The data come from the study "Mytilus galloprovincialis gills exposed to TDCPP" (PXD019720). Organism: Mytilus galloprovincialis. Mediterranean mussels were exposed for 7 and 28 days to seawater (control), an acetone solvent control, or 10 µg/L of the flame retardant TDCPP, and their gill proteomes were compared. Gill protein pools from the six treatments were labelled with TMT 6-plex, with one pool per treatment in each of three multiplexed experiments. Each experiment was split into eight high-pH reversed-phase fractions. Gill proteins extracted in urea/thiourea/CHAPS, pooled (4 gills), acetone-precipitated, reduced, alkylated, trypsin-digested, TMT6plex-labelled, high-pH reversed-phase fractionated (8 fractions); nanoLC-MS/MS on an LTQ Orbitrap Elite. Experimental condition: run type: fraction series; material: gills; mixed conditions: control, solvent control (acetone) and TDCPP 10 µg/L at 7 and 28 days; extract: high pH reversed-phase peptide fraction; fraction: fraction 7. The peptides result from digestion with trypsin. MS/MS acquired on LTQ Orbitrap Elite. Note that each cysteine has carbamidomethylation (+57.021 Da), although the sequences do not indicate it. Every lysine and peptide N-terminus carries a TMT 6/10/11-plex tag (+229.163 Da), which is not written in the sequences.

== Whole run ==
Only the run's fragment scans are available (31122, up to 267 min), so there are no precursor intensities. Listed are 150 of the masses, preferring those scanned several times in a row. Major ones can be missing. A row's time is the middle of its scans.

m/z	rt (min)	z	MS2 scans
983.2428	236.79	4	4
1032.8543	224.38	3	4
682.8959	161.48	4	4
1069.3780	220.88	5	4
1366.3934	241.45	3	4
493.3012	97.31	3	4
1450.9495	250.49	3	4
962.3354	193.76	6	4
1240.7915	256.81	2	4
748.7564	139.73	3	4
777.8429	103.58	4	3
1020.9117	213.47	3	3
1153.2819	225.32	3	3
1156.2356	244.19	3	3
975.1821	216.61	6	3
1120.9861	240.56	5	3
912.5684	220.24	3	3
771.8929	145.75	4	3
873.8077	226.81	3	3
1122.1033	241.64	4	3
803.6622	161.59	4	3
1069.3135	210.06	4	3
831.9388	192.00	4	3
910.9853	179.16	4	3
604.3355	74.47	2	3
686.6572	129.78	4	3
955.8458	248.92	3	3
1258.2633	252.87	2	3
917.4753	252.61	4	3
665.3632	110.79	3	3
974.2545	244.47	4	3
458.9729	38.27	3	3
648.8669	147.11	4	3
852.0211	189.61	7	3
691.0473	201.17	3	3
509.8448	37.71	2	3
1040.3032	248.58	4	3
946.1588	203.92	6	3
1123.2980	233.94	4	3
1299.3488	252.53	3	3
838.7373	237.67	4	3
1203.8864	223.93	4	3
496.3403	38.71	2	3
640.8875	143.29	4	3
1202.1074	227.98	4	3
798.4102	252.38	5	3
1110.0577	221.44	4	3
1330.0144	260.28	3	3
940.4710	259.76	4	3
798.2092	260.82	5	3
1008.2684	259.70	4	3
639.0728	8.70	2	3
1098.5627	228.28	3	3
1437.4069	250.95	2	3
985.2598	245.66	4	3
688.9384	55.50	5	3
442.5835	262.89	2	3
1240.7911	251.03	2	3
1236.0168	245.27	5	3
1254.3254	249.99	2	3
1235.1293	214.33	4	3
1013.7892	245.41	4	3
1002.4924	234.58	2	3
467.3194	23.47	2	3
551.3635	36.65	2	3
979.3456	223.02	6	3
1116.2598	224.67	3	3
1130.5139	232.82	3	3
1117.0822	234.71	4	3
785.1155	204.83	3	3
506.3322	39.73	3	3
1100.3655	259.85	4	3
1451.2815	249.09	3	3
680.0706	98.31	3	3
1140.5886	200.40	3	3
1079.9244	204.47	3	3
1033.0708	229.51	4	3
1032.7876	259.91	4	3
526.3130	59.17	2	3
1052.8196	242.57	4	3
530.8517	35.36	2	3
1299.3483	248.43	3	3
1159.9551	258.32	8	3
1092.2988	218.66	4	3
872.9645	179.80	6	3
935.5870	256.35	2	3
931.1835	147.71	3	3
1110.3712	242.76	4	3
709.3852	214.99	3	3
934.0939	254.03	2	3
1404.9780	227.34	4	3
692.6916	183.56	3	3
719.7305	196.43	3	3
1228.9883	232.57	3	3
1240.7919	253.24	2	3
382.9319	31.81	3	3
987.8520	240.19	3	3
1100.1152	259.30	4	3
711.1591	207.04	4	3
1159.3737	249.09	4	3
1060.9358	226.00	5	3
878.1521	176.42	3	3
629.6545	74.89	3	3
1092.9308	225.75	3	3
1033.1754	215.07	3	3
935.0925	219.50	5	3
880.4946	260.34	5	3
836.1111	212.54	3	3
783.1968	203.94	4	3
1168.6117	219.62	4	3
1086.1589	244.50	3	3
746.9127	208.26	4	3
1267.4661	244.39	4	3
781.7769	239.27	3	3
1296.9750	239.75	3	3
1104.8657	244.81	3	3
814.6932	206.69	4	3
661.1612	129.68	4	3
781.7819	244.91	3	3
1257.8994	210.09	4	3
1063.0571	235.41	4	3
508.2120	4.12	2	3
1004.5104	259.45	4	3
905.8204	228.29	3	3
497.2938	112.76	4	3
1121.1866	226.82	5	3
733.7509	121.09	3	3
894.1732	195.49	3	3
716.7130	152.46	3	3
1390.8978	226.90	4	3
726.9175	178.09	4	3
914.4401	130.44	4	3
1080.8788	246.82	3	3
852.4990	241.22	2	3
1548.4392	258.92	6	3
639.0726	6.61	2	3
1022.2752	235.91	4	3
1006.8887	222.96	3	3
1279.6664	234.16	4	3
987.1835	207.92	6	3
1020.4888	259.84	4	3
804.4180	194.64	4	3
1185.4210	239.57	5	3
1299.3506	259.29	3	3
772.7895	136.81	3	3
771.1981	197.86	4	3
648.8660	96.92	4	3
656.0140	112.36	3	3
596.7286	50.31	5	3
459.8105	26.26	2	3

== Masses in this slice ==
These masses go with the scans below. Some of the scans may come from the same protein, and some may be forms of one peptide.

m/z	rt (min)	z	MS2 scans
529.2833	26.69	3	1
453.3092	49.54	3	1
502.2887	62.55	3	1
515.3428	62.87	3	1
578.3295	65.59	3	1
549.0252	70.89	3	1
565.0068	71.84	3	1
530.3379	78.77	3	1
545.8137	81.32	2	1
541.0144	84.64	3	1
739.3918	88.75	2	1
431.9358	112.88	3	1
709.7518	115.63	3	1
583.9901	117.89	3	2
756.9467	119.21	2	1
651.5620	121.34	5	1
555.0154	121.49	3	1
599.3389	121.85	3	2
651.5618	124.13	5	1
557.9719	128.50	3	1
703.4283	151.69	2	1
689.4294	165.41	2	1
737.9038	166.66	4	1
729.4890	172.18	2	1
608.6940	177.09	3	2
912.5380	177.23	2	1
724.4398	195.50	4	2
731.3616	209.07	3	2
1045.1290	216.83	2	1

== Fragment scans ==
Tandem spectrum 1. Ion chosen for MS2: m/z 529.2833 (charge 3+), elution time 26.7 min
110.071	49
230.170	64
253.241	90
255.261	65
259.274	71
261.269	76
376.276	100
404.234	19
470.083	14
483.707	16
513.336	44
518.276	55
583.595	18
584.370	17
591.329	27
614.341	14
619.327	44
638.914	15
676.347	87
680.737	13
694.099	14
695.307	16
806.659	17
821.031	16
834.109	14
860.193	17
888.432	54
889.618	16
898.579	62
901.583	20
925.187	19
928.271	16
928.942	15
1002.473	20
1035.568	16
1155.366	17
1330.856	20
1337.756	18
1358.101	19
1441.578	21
Marked peaks: 376.276 [y1], 513.336 [y2], 584.370 [y3], 404.234 [b2], 518.276 [b3], 619.327 [b4], 676.347 [b5], 888.432 [b7], 1002.473 [b8], 591.329 [a4], 110.071 [imm(H)], 230.170 [cleaved tag]
Peptide call: SSNTGPDNAHK 99%

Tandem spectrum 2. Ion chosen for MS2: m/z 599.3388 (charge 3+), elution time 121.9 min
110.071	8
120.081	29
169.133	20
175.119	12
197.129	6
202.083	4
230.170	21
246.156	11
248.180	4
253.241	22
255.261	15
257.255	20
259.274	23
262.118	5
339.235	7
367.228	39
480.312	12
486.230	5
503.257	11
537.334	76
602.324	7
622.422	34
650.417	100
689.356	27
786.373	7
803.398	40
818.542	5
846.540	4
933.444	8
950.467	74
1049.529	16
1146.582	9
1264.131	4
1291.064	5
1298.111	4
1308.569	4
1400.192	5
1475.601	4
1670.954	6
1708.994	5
Marked peaks: 175.119 [y1], 246.156 [y2], 503.257 [y4], 602.324 [y5], 689.356 [y6], 803.398 [y7], 950.467 [y8], 1049.529 [y9], 1146.582 [y10], 367.228 [b1], 480.312 [b2], 537.334 [b3], 650.417 [b4], 846.540 [b6], 486.230 [y4-NH3], 786.373 [y7-NH3], 933.444 [y8-NH3], 339.235 [a1], 622.422 [a4], 818.542 [a6], 169.133 [int. PV-CO], 197.129 [int. PV], 202.083 [int. NS], 262.118 [int. FN], 110.071 [imm(H)], 120.081 [imm(F)], 230.170 [cleaved tag]
Peptide call: HLGLPVFNSVQEAR 99%

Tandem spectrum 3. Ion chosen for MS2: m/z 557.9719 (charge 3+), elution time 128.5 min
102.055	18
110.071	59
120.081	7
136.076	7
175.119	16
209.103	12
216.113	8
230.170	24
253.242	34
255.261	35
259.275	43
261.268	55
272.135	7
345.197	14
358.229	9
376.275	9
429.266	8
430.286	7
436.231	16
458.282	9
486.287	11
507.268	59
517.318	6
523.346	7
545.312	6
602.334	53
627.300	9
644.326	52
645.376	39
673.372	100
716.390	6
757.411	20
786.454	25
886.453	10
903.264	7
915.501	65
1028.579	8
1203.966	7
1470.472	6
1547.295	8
Marked peaks: 175.119 [y1], 436.231 [y3], 507.268 [y4], 644.326 [y5], 757.411 [y6], 886.453 [y7], 345.197 [b1], 458.282 [b2], 545.312 [b3], 602.334 [b4], 673.372 [b5], 786.454 [b6], 915.501 [b7], 1028.579 [b8], 272.135 [y2-NH3], 627.300 [y5-NH3], 430.286 [a2], 517.318 [a3], 645.376 [a5], 209.103 [int. HA], 102.055 [imm(E)], 110.071 [imm(H)], 120.081 [imm(F)], 230.170 [cleaved tag]
Peptide call: DLSGALEIHAFNR 99%

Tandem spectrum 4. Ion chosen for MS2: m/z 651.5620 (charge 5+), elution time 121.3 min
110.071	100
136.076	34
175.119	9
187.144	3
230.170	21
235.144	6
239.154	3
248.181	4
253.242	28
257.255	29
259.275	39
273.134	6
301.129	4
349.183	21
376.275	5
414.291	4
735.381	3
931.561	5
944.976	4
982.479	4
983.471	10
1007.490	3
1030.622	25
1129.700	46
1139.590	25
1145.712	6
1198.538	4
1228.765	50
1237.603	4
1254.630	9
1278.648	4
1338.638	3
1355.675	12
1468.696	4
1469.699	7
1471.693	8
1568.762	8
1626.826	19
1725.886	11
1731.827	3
Marked peaks: 175.119 [y1], 349.183 [y3], 1139.590 [y8], 1254.630 [y9], 1355.675 [y10], 1626.826 [y13], 1725.886 [y14], 944.976 [y15²⁺], 931.561 [b4], 1030.622 [b5], 1129.700 [b6], 1228.765 [b7], 1237.603 [y9-NH3], 1338.638 [y10-NH3], 273.134 [int. HY-CO], 301.129 [int. HY], 110.071 [imm(H)], 136.076 [imm(Y)], 230.170 [cleaved tag]
Peptide call: KDQTVVVHYVGTLTN[Deamidated]GNKFDSSR 95%

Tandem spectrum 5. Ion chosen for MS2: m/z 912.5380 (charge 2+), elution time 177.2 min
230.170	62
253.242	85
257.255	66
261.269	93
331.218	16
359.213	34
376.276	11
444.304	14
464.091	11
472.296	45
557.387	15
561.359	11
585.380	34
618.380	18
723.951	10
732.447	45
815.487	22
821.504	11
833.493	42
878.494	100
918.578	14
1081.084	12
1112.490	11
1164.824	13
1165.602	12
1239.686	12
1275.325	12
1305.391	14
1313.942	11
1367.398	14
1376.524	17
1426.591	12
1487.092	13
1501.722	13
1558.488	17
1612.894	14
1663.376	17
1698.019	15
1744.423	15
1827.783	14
Marked peaks: 376.276 [y1], 561.359 [y3], 618.380 [y4], 878.494 [y6], 1239.686 [y9], 359.213 [b1], 472.296 [b2], 585.380 [b3], 732.447 [b4], 833.493 [b5], 815.487 [b5-H2O], 331.218 [a1], 444.304 [a2], 557.387 [a3], 230.170 [cleaved tag]
Peptide call: ELLFTLPYGGQK 99%

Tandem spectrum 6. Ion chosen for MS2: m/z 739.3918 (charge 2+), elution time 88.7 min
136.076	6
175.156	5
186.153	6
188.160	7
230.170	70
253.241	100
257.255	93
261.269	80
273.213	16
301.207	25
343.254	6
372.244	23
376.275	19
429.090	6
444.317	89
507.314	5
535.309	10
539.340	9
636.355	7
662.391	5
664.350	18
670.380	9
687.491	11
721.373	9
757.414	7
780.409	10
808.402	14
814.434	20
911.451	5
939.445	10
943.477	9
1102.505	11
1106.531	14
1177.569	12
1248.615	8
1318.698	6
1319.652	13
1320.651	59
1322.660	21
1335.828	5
Marked peaks: 376.275 [y1], 539.340 [y2], 670.380 [y3], 757.414 [y4], 814.434 [y5], 943.477 [y6], 1106.531 [y7], 1177.569 [y8], 301.207 [b1], 372.244 [b2], 535.309 [b3], 664.350 [b4], 721.373 [b5], 808.402 [b6], 939.445 [b7], 1102.505 [b8], 273.213 [a1], 507.314 [a3], 636.355 [a4], 780.409 [a6], 911.451 [a7], 136.076 [imm(Y)], 230.170 [cleaved tag]
Peptide call: AAYEGSMYK 99%

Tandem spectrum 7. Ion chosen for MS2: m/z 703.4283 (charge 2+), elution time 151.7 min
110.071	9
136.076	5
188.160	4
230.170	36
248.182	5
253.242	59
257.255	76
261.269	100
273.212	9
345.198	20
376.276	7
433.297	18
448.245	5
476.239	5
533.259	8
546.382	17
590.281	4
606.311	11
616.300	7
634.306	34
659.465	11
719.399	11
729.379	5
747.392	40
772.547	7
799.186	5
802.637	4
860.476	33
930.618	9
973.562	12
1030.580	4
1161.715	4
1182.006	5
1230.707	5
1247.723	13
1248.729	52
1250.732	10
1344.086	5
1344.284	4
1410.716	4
Marked peaks: 376.276 [y1], 433.297 [y2], 546.382 [y3], 659.465 [y4], 772.547 [y5], 930.618 [y7], 345.198 [b1], 476.239 [b2], 533.259 [b3], 634.306 [b4], 747.392 [b5], 860.476 [b6], 973.562 [b7], 1030.580 [b8], 616.300 [b4-H2O], 729.379 [b5-H2O], 448.245 [a2], 606.311 [a4], 719.399 [a5], 230.170 [cleaved tag]
Peptide call: DMGTILLGK 99%

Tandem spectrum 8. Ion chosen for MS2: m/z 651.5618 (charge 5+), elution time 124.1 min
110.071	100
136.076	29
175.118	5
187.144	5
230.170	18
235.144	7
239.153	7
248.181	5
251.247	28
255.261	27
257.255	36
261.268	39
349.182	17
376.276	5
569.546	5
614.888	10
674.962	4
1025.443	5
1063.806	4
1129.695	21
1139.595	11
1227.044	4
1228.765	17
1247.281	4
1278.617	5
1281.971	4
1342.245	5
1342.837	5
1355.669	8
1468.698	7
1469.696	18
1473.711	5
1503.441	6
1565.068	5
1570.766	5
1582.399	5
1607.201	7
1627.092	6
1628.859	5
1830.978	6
Same precursor as scan 4, but 3 min later. Shared peaks include that scan's b6, b7, y1, y3, y8 and y10.
Marked peaks: 175.118 [y1], 349.182 [y3], 1139.595 [y8], 1355.669 [y10], 1129.695 [b6], 1228.765 [b7], 614.888 [b7²⁺], 110.071 [imm(H)], 136.076 [imm(Y)], 230.170 [cleaved tag]
Peptide call: KDQTVVVHYVGTLTN[Deamidated]GNKFDSSR 65%; something unlisted 35%

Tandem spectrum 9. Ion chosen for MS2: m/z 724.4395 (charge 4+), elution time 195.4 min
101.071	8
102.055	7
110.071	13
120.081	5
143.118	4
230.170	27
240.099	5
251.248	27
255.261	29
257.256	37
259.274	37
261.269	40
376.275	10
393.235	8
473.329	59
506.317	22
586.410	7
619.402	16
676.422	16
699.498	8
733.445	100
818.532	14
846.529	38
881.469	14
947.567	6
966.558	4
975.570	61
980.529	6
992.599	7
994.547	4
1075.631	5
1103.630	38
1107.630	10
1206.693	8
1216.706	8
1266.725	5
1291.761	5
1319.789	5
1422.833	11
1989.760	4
Marked peaks: 376.275 [y1], 473.329 [y2], 586.410 [y3], 699.498 [y4], 393.235 [b1], 506.317 [b2], 619.402 [b3], 676.422 [b4], 733.445 [b5], 846.529 [b6], 975.570 [b7], 1103.630 [b8], 1216.706 [b9], 818.532 [a6], 1075.631 [a8], 101.071 [imm(Q)], 102.055 [imm(E)], 110.071 [imm(H)], 230.170 [cleaved tag]
Peptide call: YLLGGLEQLVGVHKDDLLPK 99%

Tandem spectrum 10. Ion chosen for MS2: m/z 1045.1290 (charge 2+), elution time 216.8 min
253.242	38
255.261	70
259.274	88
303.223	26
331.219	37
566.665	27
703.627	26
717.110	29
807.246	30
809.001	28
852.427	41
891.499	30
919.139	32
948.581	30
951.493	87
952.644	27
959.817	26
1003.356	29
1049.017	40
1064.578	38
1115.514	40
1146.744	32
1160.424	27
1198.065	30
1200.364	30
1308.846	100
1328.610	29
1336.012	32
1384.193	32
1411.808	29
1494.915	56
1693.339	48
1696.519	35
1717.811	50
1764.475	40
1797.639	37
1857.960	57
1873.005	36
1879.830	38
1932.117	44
Marked peaks: 1308.846 [y12], 1494.915 [y14], 331.219 [b1], 852.427 [b6], 951.493 [b7], 1064.578 [b8], 303.223 [a1]
Peptide call: TYTADAVIITVPLTILR 80%; something unlisted 20%

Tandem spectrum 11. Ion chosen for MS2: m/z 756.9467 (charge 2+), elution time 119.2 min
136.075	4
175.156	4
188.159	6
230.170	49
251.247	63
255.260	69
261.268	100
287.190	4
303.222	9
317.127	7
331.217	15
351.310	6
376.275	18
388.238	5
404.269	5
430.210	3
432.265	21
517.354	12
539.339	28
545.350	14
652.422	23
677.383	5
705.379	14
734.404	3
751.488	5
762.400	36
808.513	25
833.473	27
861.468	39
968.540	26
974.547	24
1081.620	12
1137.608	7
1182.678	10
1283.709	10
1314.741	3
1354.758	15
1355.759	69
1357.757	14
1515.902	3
Marked peaks: 376.275 [y1], 539.339 [y2], 652.422 [y3], 751.488 [y4], 808.513 [y5], 968.540 [y6], 1081.620 [y7], 1182.678 [y8], 331.217 [b1], 432.265 [b2], 545.350 [b3], 705.379 [b4], 762.400 [b5], 861.468 [b6], 974.547 [b7], 1137.608 [b8], 303.222 [a1], 404.269 [a2], 517.354 [a3], 677.383 [a4], 734.404 [a5], 833.473 [a6], 317.127 [int. CGV], 430.210 [int. ICGV], 136.075 [imm(Y)], 230.170 [cleaved tag]
Peptide call: TTICGVIYK 99%

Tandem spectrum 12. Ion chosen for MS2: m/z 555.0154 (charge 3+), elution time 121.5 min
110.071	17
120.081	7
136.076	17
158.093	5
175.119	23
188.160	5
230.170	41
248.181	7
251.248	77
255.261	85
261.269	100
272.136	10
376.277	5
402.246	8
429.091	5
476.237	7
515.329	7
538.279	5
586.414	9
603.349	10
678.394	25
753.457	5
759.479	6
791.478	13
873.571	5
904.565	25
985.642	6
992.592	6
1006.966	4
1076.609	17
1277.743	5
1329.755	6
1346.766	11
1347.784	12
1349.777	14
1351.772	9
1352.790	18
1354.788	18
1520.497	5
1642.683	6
Marked peaks: 175.119 [y1], 402.246 [y3], 515.329 [y4], 678.394 [y5], 791.478 [y6], 904.565 [y7], 1076.609 [y9], 759.479 [b3], 985.642 [b5], 158.093 [y1-NH3], 272.136 [y2-NH3], 136.076 [imm(Y)], 230.170 [cleaved tag]
Peptide call: KGDIIYIINR 99%

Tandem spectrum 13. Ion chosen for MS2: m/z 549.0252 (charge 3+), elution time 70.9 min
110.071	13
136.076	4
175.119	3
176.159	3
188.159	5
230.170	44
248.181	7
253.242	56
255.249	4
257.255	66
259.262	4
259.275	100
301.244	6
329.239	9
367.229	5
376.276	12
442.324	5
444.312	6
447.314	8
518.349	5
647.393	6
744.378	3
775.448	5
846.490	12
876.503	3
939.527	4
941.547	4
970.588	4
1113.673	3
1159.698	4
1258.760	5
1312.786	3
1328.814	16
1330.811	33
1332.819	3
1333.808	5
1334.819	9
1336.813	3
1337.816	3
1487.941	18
Marked peaks: 376.276 [y1], 447.314 [y2], 518.349 [y3], 647.393 [y4], 775.448 [y5], 846.490 [y6], 329.239 [b1], 442.324 [b2], 301.244 [a1], 230.170 [cleaved tag]
Peptide call: VLKAQEAAK 90%

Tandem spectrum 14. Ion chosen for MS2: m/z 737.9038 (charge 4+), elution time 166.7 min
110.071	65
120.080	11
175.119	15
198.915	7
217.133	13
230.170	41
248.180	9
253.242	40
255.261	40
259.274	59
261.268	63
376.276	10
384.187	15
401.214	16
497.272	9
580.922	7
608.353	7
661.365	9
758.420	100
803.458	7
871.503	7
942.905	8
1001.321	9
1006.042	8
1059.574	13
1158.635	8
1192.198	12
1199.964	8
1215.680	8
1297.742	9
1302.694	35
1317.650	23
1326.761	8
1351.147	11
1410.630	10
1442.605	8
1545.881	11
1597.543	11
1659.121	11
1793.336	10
Marked peaks: 175.119 [y1], 401.214 [y3], 661.365 [y5], 758.420 [y6], 871.503 [y7], 1059.574 [y9], 1158.635 [y10], 1215.680 [y11], 1302.694 [y12], 384.187 [y3-NH3], 497.272 [y4-NH3], 110.071 [imm(H)], 120.080 [imm(F)], 230.170 [cleaved tag]
Peptide call: YSELFKDPAHSGVTSIPFLPER 90%

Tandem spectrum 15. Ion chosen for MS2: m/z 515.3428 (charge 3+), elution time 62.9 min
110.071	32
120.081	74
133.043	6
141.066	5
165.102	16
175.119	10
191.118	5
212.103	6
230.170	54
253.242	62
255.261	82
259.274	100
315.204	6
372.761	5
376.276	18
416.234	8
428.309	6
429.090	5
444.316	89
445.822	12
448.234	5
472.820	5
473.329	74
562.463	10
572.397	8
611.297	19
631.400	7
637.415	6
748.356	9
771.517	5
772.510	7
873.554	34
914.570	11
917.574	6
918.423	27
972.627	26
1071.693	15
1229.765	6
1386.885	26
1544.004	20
Marked peaks: 376.276 [y1], 473.329 [y2], 572.397 [y3], 772.510 [b3], 873.554 [b4], 972.627 [b5], 1071.693 [b6], 230.170 [cleaved tag]
Peptide call: KNATVVPK 99%

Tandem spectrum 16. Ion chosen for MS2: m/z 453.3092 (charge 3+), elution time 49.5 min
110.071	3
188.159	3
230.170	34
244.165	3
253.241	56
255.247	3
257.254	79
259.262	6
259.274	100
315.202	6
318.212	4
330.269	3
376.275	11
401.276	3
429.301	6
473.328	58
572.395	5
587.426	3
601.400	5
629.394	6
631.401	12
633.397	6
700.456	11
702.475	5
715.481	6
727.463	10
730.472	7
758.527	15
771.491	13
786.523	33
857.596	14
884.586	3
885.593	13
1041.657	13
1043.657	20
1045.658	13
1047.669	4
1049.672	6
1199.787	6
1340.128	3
Marked peaks: 376.275 [y1], 473.328 [y2], 572.395 [y3], 700.456 [y5], 771.491 [y6], 587.426 [b1], 715.481 [b3], 786.523 [b4], 885.593 [b5], 758.527 [a4], 857.596 [a5], 230.170 [cleaved tag]
Peptide call: KAGAVPK 99%

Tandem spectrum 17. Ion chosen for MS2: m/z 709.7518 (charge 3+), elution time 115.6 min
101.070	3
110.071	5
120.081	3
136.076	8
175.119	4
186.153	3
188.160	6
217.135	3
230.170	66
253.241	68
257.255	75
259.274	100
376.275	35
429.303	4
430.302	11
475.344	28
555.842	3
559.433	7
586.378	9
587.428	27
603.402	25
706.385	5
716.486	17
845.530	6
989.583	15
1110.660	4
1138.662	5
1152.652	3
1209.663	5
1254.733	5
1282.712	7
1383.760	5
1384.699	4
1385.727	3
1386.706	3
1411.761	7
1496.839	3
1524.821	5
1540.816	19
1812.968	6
Marked peaks: 376.275 [y1], 475.344 [y2], 603.402 [y3], 716.486 [y4], 845.530 [y5], 989.583 [y7], 1152.652 [y8], 1209.663 [y9], 1540.816 [y12], 587.428 [b1], 1138.662 [b6], 1282.712 [b8], 1411.761 [b9], 706.385 [b9²⁺], 586.378 [y3-NH3], 559.433 [a1], 1383.760 [a9], 101.070 [imm(Q)], 120.081 [imm(F)], 136.076 [imm(Y)], 230.170 [cleaved tag]
Peptide call: KPFSGYGSELQVK 99%

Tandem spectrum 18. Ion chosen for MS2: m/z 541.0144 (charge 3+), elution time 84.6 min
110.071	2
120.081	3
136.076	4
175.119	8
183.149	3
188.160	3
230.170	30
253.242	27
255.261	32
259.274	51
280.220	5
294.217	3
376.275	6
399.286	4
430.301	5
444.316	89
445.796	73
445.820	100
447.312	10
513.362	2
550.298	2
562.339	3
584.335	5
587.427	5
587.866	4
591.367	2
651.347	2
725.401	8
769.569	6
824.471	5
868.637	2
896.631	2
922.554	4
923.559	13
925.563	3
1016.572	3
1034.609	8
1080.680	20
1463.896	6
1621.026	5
Marked peaks: 376.275 [y1], 447.312 [y2], 562.339 [y3], 725.401 [y4], 824.471 [y5], 1034.609 [y7], 587.427 [b1], 294.217 [b1²⁺], 399.286 [b3²⁺], 896.631 [b4], 587.866 [b6²⁺], 769.569 [a3], 868.637 [a4], 1621.026 [p], 136.076 [imm(Y)], 230.170 [cleaved tag]
Peptide call: KPIVYDAK 90%

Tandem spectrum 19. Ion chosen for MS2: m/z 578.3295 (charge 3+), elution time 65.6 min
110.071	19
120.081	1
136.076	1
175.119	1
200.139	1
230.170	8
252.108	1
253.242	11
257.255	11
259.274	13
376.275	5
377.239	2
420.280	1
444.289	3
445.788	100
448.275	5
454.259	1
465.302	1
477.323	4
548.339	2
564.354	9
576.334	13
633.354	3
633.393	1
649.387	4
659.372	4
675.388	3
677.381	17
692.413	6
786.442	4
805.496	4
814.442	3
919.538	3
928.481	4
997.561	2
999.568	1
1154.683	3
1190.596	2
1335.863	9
Marked peaks: 376.275 [y1], 477.323 [y2], 564.354 [y3], 692.413 [y4], 805.496 [y5], 919.538 [y6], 377.239 [b1], 448.275 [b2], 576.334 [b3], 677.381 [b4], 814.442 [b5], 928.481 [b6], 675.388 [y4-NH3], 659.372 [b4-H2O], 420.280 [a2], 548.339 [a3], 649.387 [a4], 786.442 [a5], 110.071 [imm(H)], 120.081 [imm(F)], 230.170 [cleaved tag]
Peptide call: FAQTHNLQSTK 99%

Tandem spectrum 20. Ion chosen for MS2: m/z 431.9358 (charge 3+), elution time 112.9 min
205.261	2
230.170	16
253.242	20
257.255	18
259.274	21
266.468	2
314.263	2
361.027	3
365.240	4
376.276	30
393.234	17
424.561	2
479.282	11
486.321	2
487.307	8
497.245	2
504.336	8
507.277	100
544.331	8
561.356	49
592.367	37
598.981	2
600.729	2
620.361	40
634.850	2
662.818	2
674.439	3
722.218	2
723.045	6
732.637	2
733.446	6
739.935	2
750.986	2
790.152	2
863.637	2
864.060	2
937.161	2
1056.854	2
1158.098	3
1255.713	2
Marked peaks: 376.276 [y1], 504.336 [y2], 561.356 [y3], 674.439 [y4], 393.234 [b1], 507.277 [b2], 620.361 [b3], 733.446 [b4], 486.321 [y2-H2O], 487.307 [y2-NH3], 544.331 [y3-NH3], 365.240 [a1], 479.282 [a2], 592.367 [a3], 230.170 [cleaved tag]
Peptide call: YNLIGQK 50%; YNLLGQK 50%
Leucine and isoleucine cannot be told apart here.

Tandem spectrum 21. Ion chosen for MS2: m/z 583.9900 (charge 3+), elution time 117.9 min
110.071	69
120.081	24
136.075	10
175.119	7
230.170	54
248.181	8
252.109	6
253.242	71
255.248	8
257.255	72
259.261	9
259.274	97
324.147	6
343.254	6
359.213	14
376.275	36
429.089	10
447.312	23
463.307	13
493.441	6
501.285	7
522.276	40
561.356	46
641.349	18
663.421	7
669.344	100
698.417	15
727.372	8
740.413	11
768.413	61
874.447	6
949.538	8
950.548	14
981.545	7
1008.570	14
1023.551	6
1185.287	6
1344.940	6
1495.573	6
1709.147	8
Marked peaks: 376.275 [y1], 447.312 [y2], 561.356 [y3], 698.417 [y4], 981.545 [y6], 359.213 [b1], 522.276 [b2], 669.344 [b3], 768.413 [b4], 641.349 [a3], 740.413 [a4], 252.109 [int. HN], 324.147 [int. WH], 110.071 [imm(H)], 120.081 [imm(F)], 136.075 [imm(Y)], 230.170 [cleaved tag]
Peptide call: EYFVPWHNAK picked at isotope +1 99%

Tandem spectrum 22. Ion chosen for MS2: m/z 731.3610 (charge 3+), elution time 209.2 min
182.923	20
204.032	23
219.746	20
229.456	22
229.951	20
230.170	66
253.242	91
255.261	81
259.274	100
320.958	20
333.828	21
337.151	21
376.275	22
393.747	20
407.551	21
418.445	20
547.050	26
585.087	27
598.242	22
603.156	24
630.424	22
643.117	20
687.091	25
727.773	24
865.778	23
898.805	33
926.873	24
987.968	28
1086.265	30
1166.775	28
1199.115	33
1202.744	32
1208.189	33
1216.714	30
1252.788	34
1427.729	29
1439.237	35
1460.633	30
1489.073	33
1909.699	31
Marked peaks: no ion series assigned
Peptide call: none found

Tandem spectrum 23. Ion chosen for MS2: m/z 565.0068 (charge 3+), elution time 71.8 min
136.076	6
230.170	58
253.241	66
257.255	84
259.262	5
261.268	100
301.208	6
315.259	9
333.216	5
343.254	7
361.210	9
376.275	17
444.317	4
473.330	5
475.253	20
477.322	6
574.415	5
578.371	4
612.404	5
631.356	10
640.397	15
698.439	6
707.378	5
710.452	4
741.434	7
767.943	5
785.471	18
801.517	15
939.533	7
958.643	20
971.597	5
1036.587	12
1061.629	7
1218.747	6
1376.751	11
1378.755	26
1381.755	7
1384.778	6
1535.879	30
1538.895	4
Marked peaks: 376.275 [y1], 477.322 [y2], 578.371 [y3], 741.434 [y4], 939.533 [y6], 1036.587 [y7], 301.208 [b1], 631.356 [y9-H2O²⁺], 640.397 [b4-NH3], 473.330 [a3], 136.076 [imm(Y)], 230.170 [cleaved tag]
Peptide call: ALSRPPTYTTK 90%

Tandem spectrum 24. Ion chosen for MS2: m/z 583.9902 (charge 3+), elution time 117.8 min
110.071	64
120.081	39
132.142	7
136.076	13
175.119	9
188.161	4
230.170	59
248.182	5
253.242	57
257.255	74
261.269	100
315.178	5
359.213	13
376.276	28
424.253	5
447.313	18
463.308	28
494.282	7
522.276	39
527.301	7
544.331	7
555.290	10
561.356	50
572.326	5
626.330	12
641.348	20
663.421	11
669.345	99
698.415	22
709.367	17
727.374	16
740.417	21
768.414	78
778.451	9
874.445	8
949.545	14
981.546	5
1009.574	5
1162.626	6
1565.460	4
Marked peaks: 376.276 [y1], 447.313 [y2], 561.356 [y3], 698.415 [y4], 981.546 [y6], 359.213 [b1], 522.276 [b2], 669.345 [b3], 768.414 [b4], 544.331 [y3-NH3], 494.282 [a2], 641.348 [a3], 740.417 [a4], 110.071 [imm(H)], 120.081 [imm(F)], 136.076 [imm(Y)], 230.170 [cleaved tag]
Peptide call: EYFVPWHNAK picked at isotope +1 99%

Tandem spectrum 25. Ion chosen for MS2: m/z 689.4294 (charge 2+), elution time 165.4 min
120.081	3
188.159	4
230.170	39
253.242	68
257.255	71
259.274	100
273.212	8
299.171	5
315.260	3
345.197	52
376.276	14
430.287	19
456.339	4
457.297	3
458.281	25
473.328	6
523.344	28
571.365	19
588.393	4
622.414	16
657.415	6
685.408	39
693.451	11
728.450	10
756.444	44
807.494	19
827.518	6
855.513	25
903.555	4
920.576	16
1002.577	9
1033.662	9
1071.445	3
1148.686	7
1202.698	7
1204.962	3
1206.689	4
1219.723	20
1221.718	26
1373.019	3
Marked peaks: 376.276 [y1], 523.344 [y2], 622.414 [y3], 693.451 [y4], 807.494 [y5], 920.576 [y6], 1033.662 [y7], 345.197 [b1], 458.281 [b2], 571.365 [b3], 685.408 [b4], 756.444 [b5], 855.513 [b6], 1002.577 [b7], 903.555 [y6-NH3], 430.287 [a2], 657.415 [a4], 728.450 [a5], 827.518 [a6], 299.171 [int. LNA], 120.081 [imm(F)], 230.170 [cleaved tag]
Peptide call: DILNAVFK 99%

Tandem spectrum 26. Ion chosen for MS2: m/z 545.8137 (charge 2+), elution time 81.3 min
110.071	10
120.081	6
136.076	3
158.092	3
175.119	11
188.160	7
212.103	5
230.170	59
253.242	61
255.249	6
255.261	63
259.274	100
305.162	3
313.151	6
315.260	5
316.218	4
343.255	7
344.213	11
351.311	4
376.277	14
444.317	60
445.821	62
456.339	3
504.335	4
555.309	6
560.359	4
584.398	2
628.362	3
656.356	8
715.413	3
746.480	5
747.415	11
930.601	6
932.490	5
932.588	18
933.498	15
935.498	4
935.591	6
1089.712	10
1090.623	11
Marked peaks: 175.119 [y1], 747.415 [y6], 344.213 [b1], 555.309 [b3], 656.356 [b4], 158.092 [y1-NH3], 305.162 [y2-NH3], 316.218 [a1], 628.362 [a4], 1090.623 [p], 120.081 [imm(F)], 230.170 [cleaved tag]
Peptide call: NPNTIFR 90%

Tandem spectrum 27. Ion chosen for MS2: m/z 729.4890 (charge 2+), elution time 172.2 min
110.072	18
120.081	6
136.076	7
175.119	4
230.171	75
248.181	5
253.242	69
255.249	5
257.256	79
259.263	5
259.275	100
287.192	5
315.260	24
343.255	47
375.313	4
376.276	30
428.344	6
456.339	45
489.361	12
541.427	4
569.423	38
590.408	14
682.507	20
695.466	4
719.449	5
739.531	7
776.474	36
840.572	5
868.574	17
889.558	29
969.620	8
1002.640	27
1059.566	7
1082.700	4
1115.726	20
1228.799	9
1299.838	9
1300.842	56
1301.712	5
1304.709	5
Marked peaks: 376.276 [y1], 489.361 [y2], 590.408 [y3], 719.449 [y4], 776.474 [y5], 889.558 [y6], 1002.640 [y7], 1115.726 [y8], 343.255 [b1], 456.339 [b2], 569.423 [b3], 682.507 [b4], 739.531 [b5], 868.574 [b6], 969.620 [b7], 1082.700 [b8], 315.260 [a1], 428.344 [a2], 541.427 [a3], 840.572 [a6], 230.171 [cleaved tag]
Peptide call: LILLGQ[Deamidated]TIK 99%

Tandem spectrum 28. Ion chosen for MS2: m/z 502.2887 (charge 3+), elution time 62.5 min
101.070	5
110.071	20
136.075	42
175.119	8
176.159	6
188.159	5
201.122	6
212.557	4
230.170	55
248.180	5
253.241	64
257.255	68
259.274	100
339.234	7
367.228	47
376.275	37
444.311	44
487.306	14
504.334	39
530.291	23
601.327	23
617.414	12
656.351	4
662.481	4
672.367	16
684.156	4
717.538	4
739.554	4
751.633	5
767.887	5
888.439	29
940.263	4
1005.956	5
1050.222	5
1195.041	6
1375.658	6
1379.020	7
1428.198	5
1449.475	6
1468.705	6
Marked peaks: 376.275 [y1], 504.334 [y2], 617.414 [y3], 367.228 [b1], 530.291 [b2], 601.327 [b3], 672.367 [b4], 888.439 [b6], 487.306 [y2-NH3], 339.234 [a1], 101.070 [imm(Q)], 110.071 [imm(H)], 136.075 [imm(Y)], 230.170 [cleaved tag]
Peptide call: HYAATDIQK 99%

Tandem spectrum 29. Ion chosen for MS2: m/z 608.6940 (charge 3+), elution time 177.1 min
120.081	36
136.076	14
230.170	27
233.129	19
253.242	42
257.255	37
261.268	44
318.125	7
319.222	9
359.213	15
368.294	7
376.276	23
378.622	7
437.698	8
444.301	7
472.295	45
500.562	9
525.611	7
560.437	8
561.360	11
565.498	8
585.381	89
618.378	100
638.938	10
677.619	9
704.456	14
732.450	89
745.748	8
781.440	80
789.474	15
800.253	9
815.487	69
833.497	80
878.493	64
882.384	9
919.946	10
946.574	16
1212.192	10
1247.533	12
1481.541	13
Same neutral mass as scan 5, at another charge and at about the same time. Recurring here: that scan's b2, b3, b4, b5, y1, y3, y4 and y6.
Marked peaks: 376.276 [y1], 561.360 [y3], 618.378 [y4], 781.440 [y5], 878.493 [y6], 359.213 [b1], 472.295 [b2], 585.381 [b3], 732.450 [b4], 833.497 [b5], 946.574 [b6], 815.487 [b5-H2O], 444.301 [a2], 704.456 [a4], 120.081 [imm(F)], 136.076 [imm(Y)], 230.170 [cleaved tag]
Peptide call: ELLFTLPYGGQK 99%

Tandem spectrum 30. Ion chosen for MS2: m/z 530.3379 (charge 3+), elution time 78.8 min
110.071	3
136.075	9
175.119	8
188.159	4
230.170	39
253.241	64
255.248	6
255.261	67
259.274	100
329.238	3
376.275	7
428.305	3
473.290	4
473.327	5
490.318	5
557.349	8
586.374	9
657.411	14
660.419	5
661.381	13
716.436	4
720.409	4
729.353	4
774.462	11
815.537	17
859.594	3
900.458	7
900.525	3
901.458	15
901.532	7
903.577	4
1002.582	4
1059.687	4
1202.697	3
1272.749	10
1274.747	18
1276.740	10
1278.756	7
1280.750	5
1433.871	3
Marked peaks: 376.275 [y1], 490.318 [y2], 661.381 [y4], 774.462 [y5], 1002.582 [y7], 815.537 [b3], 473.290 [y2-NH3], 230.170 [cleaved tag]
Peptide call: KLDIGNNK 90%

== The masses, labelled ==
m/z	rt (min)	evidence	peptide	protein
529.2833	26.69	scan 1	SSNTGPDNAHK	a variant or close relative of Uncharacterized protein (A0A8B6CYA5)
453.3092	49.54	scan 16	KAGAVPK	Large ribosomal subunit protein eL34 (A0A8B6DFH3)
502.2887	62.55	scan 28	HYAATDIQK	Spectrin beta (A0A8B6ERW8)
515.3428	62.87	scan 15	KNATVVPK	CS domain-containing protein (A0A8B6E1I5)
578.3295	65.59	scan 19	FAQTHNLQSTK	CCDC81 HU domain-containing protein (A0A8B6FUQ9)
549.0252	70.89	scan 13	VLKAQEAAK	Large ribosomal subunit protein eL34 (A0A8B6DFH3)
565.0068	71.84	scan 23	ALSRPPTYTTK	Eukaryotic translation initiation factor 5 (A0A8B6DGB3)
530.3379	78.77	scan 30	KLDIGNNK	CCDC81 HU domain-containing protein (A0A8B6FUQ9)
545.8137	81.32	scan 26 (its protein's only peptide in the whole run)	NPNTIFR	Beta-galactosidase (A0A8B6GLG1) (rests on one peptide)
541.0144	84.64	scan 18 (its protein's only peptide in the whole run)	KPIVYDAK	B3/B4 tRNA-binding domain-containing protein (A0A8B6ELQ2) (rests on one peptide)
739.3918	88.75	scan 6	AAYEGSMYK	Uncharacterized protein (A0A8B6CYA5)
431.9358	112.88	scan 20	YNLIGQK (I or L uncertain)	Uncharacterized protein (A0A8B6CYA5)
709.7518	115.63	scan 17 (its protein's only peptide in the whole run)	KPFSGYGSELQVK	Aminopeptidase B (A0A8B6FG19) (rests on one peptide)
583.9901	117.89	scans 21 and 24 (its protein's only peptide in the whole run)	EYFVPWHNAK picked at isotope +1	Myosin VII (A0A8B6F9S7) (rests on one peptide)
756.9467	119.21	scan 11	TTICGVIYK	Proteasome subunit beta (A0A8B6G181)
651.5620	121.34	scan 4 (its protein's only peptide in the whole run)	KDQTVVVHYVGTLTN[Deamidated]GNKFDSSR	peptidylprolyl isomerase (A0A8B6FDL4) (rests on one peptide)
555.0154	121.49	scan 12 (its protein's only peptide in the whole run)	KGDIIYIINR	Ras homolog gene family, member A (A0A8B6D9P2) (rests on one peptide)
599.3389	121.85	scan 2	HLGLPVFNSVQEAR	Succinate--CoA ligase [ADP/GDP-forming] subunit alpha, mitochondrial (A0A8B6FPV0)
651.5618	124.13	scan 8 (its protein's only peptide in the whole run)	KDQTVVVHYVGTLTN[Deamidated]GNKFDSSR (uncertain)	peptidylprolyl isomerase (A0A8B6FDL4), if the peptide is right (rests on one peptide)
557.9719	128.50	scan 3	DLSGALEIHAFNR	Spectrin beta (A0A8B6ERW8)
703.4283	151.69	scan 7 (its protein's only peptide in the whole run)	DMGTILLGK	Peptide chain release factor subunit 3 (A0A8B6GPZ6) (rests on one peptide)
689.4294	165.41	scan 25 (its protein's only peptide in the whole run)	DILNAVFK	non-specific serine/threonine protein kinase (A0A8B6CMY8) (rests on one peptide)
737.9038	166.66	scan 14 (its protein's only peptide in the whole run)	YSELFKDPAHSGVTSIPFLPER	Myosin VII (A0A8B6F9S7) (rests on one peptide)
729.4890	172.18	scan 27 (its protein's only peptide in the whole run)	LILLGQ[Deamidated]TIK	prostaglandin-endoperoxide synthase (A0A8B6H9Q0) (rests on one peptide)
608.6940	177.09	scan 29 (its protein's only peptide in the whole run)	ELLFTLPYGGQK	Caspase family p20 domain-containing protein (A0A8B6GPT5) (rests on one peptide)
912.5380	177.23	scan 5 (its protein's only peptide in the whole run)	ELLFTLPYGGQK	Caspase family p20 domain-containing protein (A0A8B6GPT5) (rests on one peptide)
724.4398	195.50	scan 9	YLLGGLEQLVGVHKDDLLPK	Eukaryotic translation initiation factor 5 (A0A8B6DGB3)
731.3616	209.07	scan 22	no label	-
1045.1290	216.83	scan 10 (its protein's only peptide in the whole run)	TYTADAVIITVPLTILR (uncertain)	Amine oxidase domain-containing protein (A0A8B6D2U0), if the peptide is right (rests on one peptide)

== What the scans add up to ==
- Scans 1, 6 and 20: 3 peptides of Uncharacterized protein (MGAL_10B032120, A0A8B6CYA5) or of its close relatives.
- Scans 3 and 28: 2 peptides of Spectrin beta (MGAL_10B013997, A0A8B6ERW8). These scans cover residues 598-610 and 780-788 of its 1383 residues.
- Scans 9 and 23: 2 peptides of Eukaryotic translation initiation factor 5 (MGAL_10B091495, A0A8B6DGB3). These scans cover residues 46-56 and 325-344 of its 445 residues.
- Scans 13 and 16: 2 peptides of Large ribosomal subunit protein eL34 (MGAL_10B086168, A0A8B6DFH3). These scans cover residues 60-66 and 127-135 of its 139 residues.
- Scans 14, 21 and 24: 2 peptides of Myosin VII (MGAL_10B075869, A0A8B6F9S7). These scans cover residues 231-252 and 455-464 of its 742 residues.
- Scans 19 and 30: 2 peptides of CCDC81 HU domain-containing protein (MGAL_10B071219, A0A8B6FUQ9). These scans cover residues 62-69 and 84-94 of its 324 residues.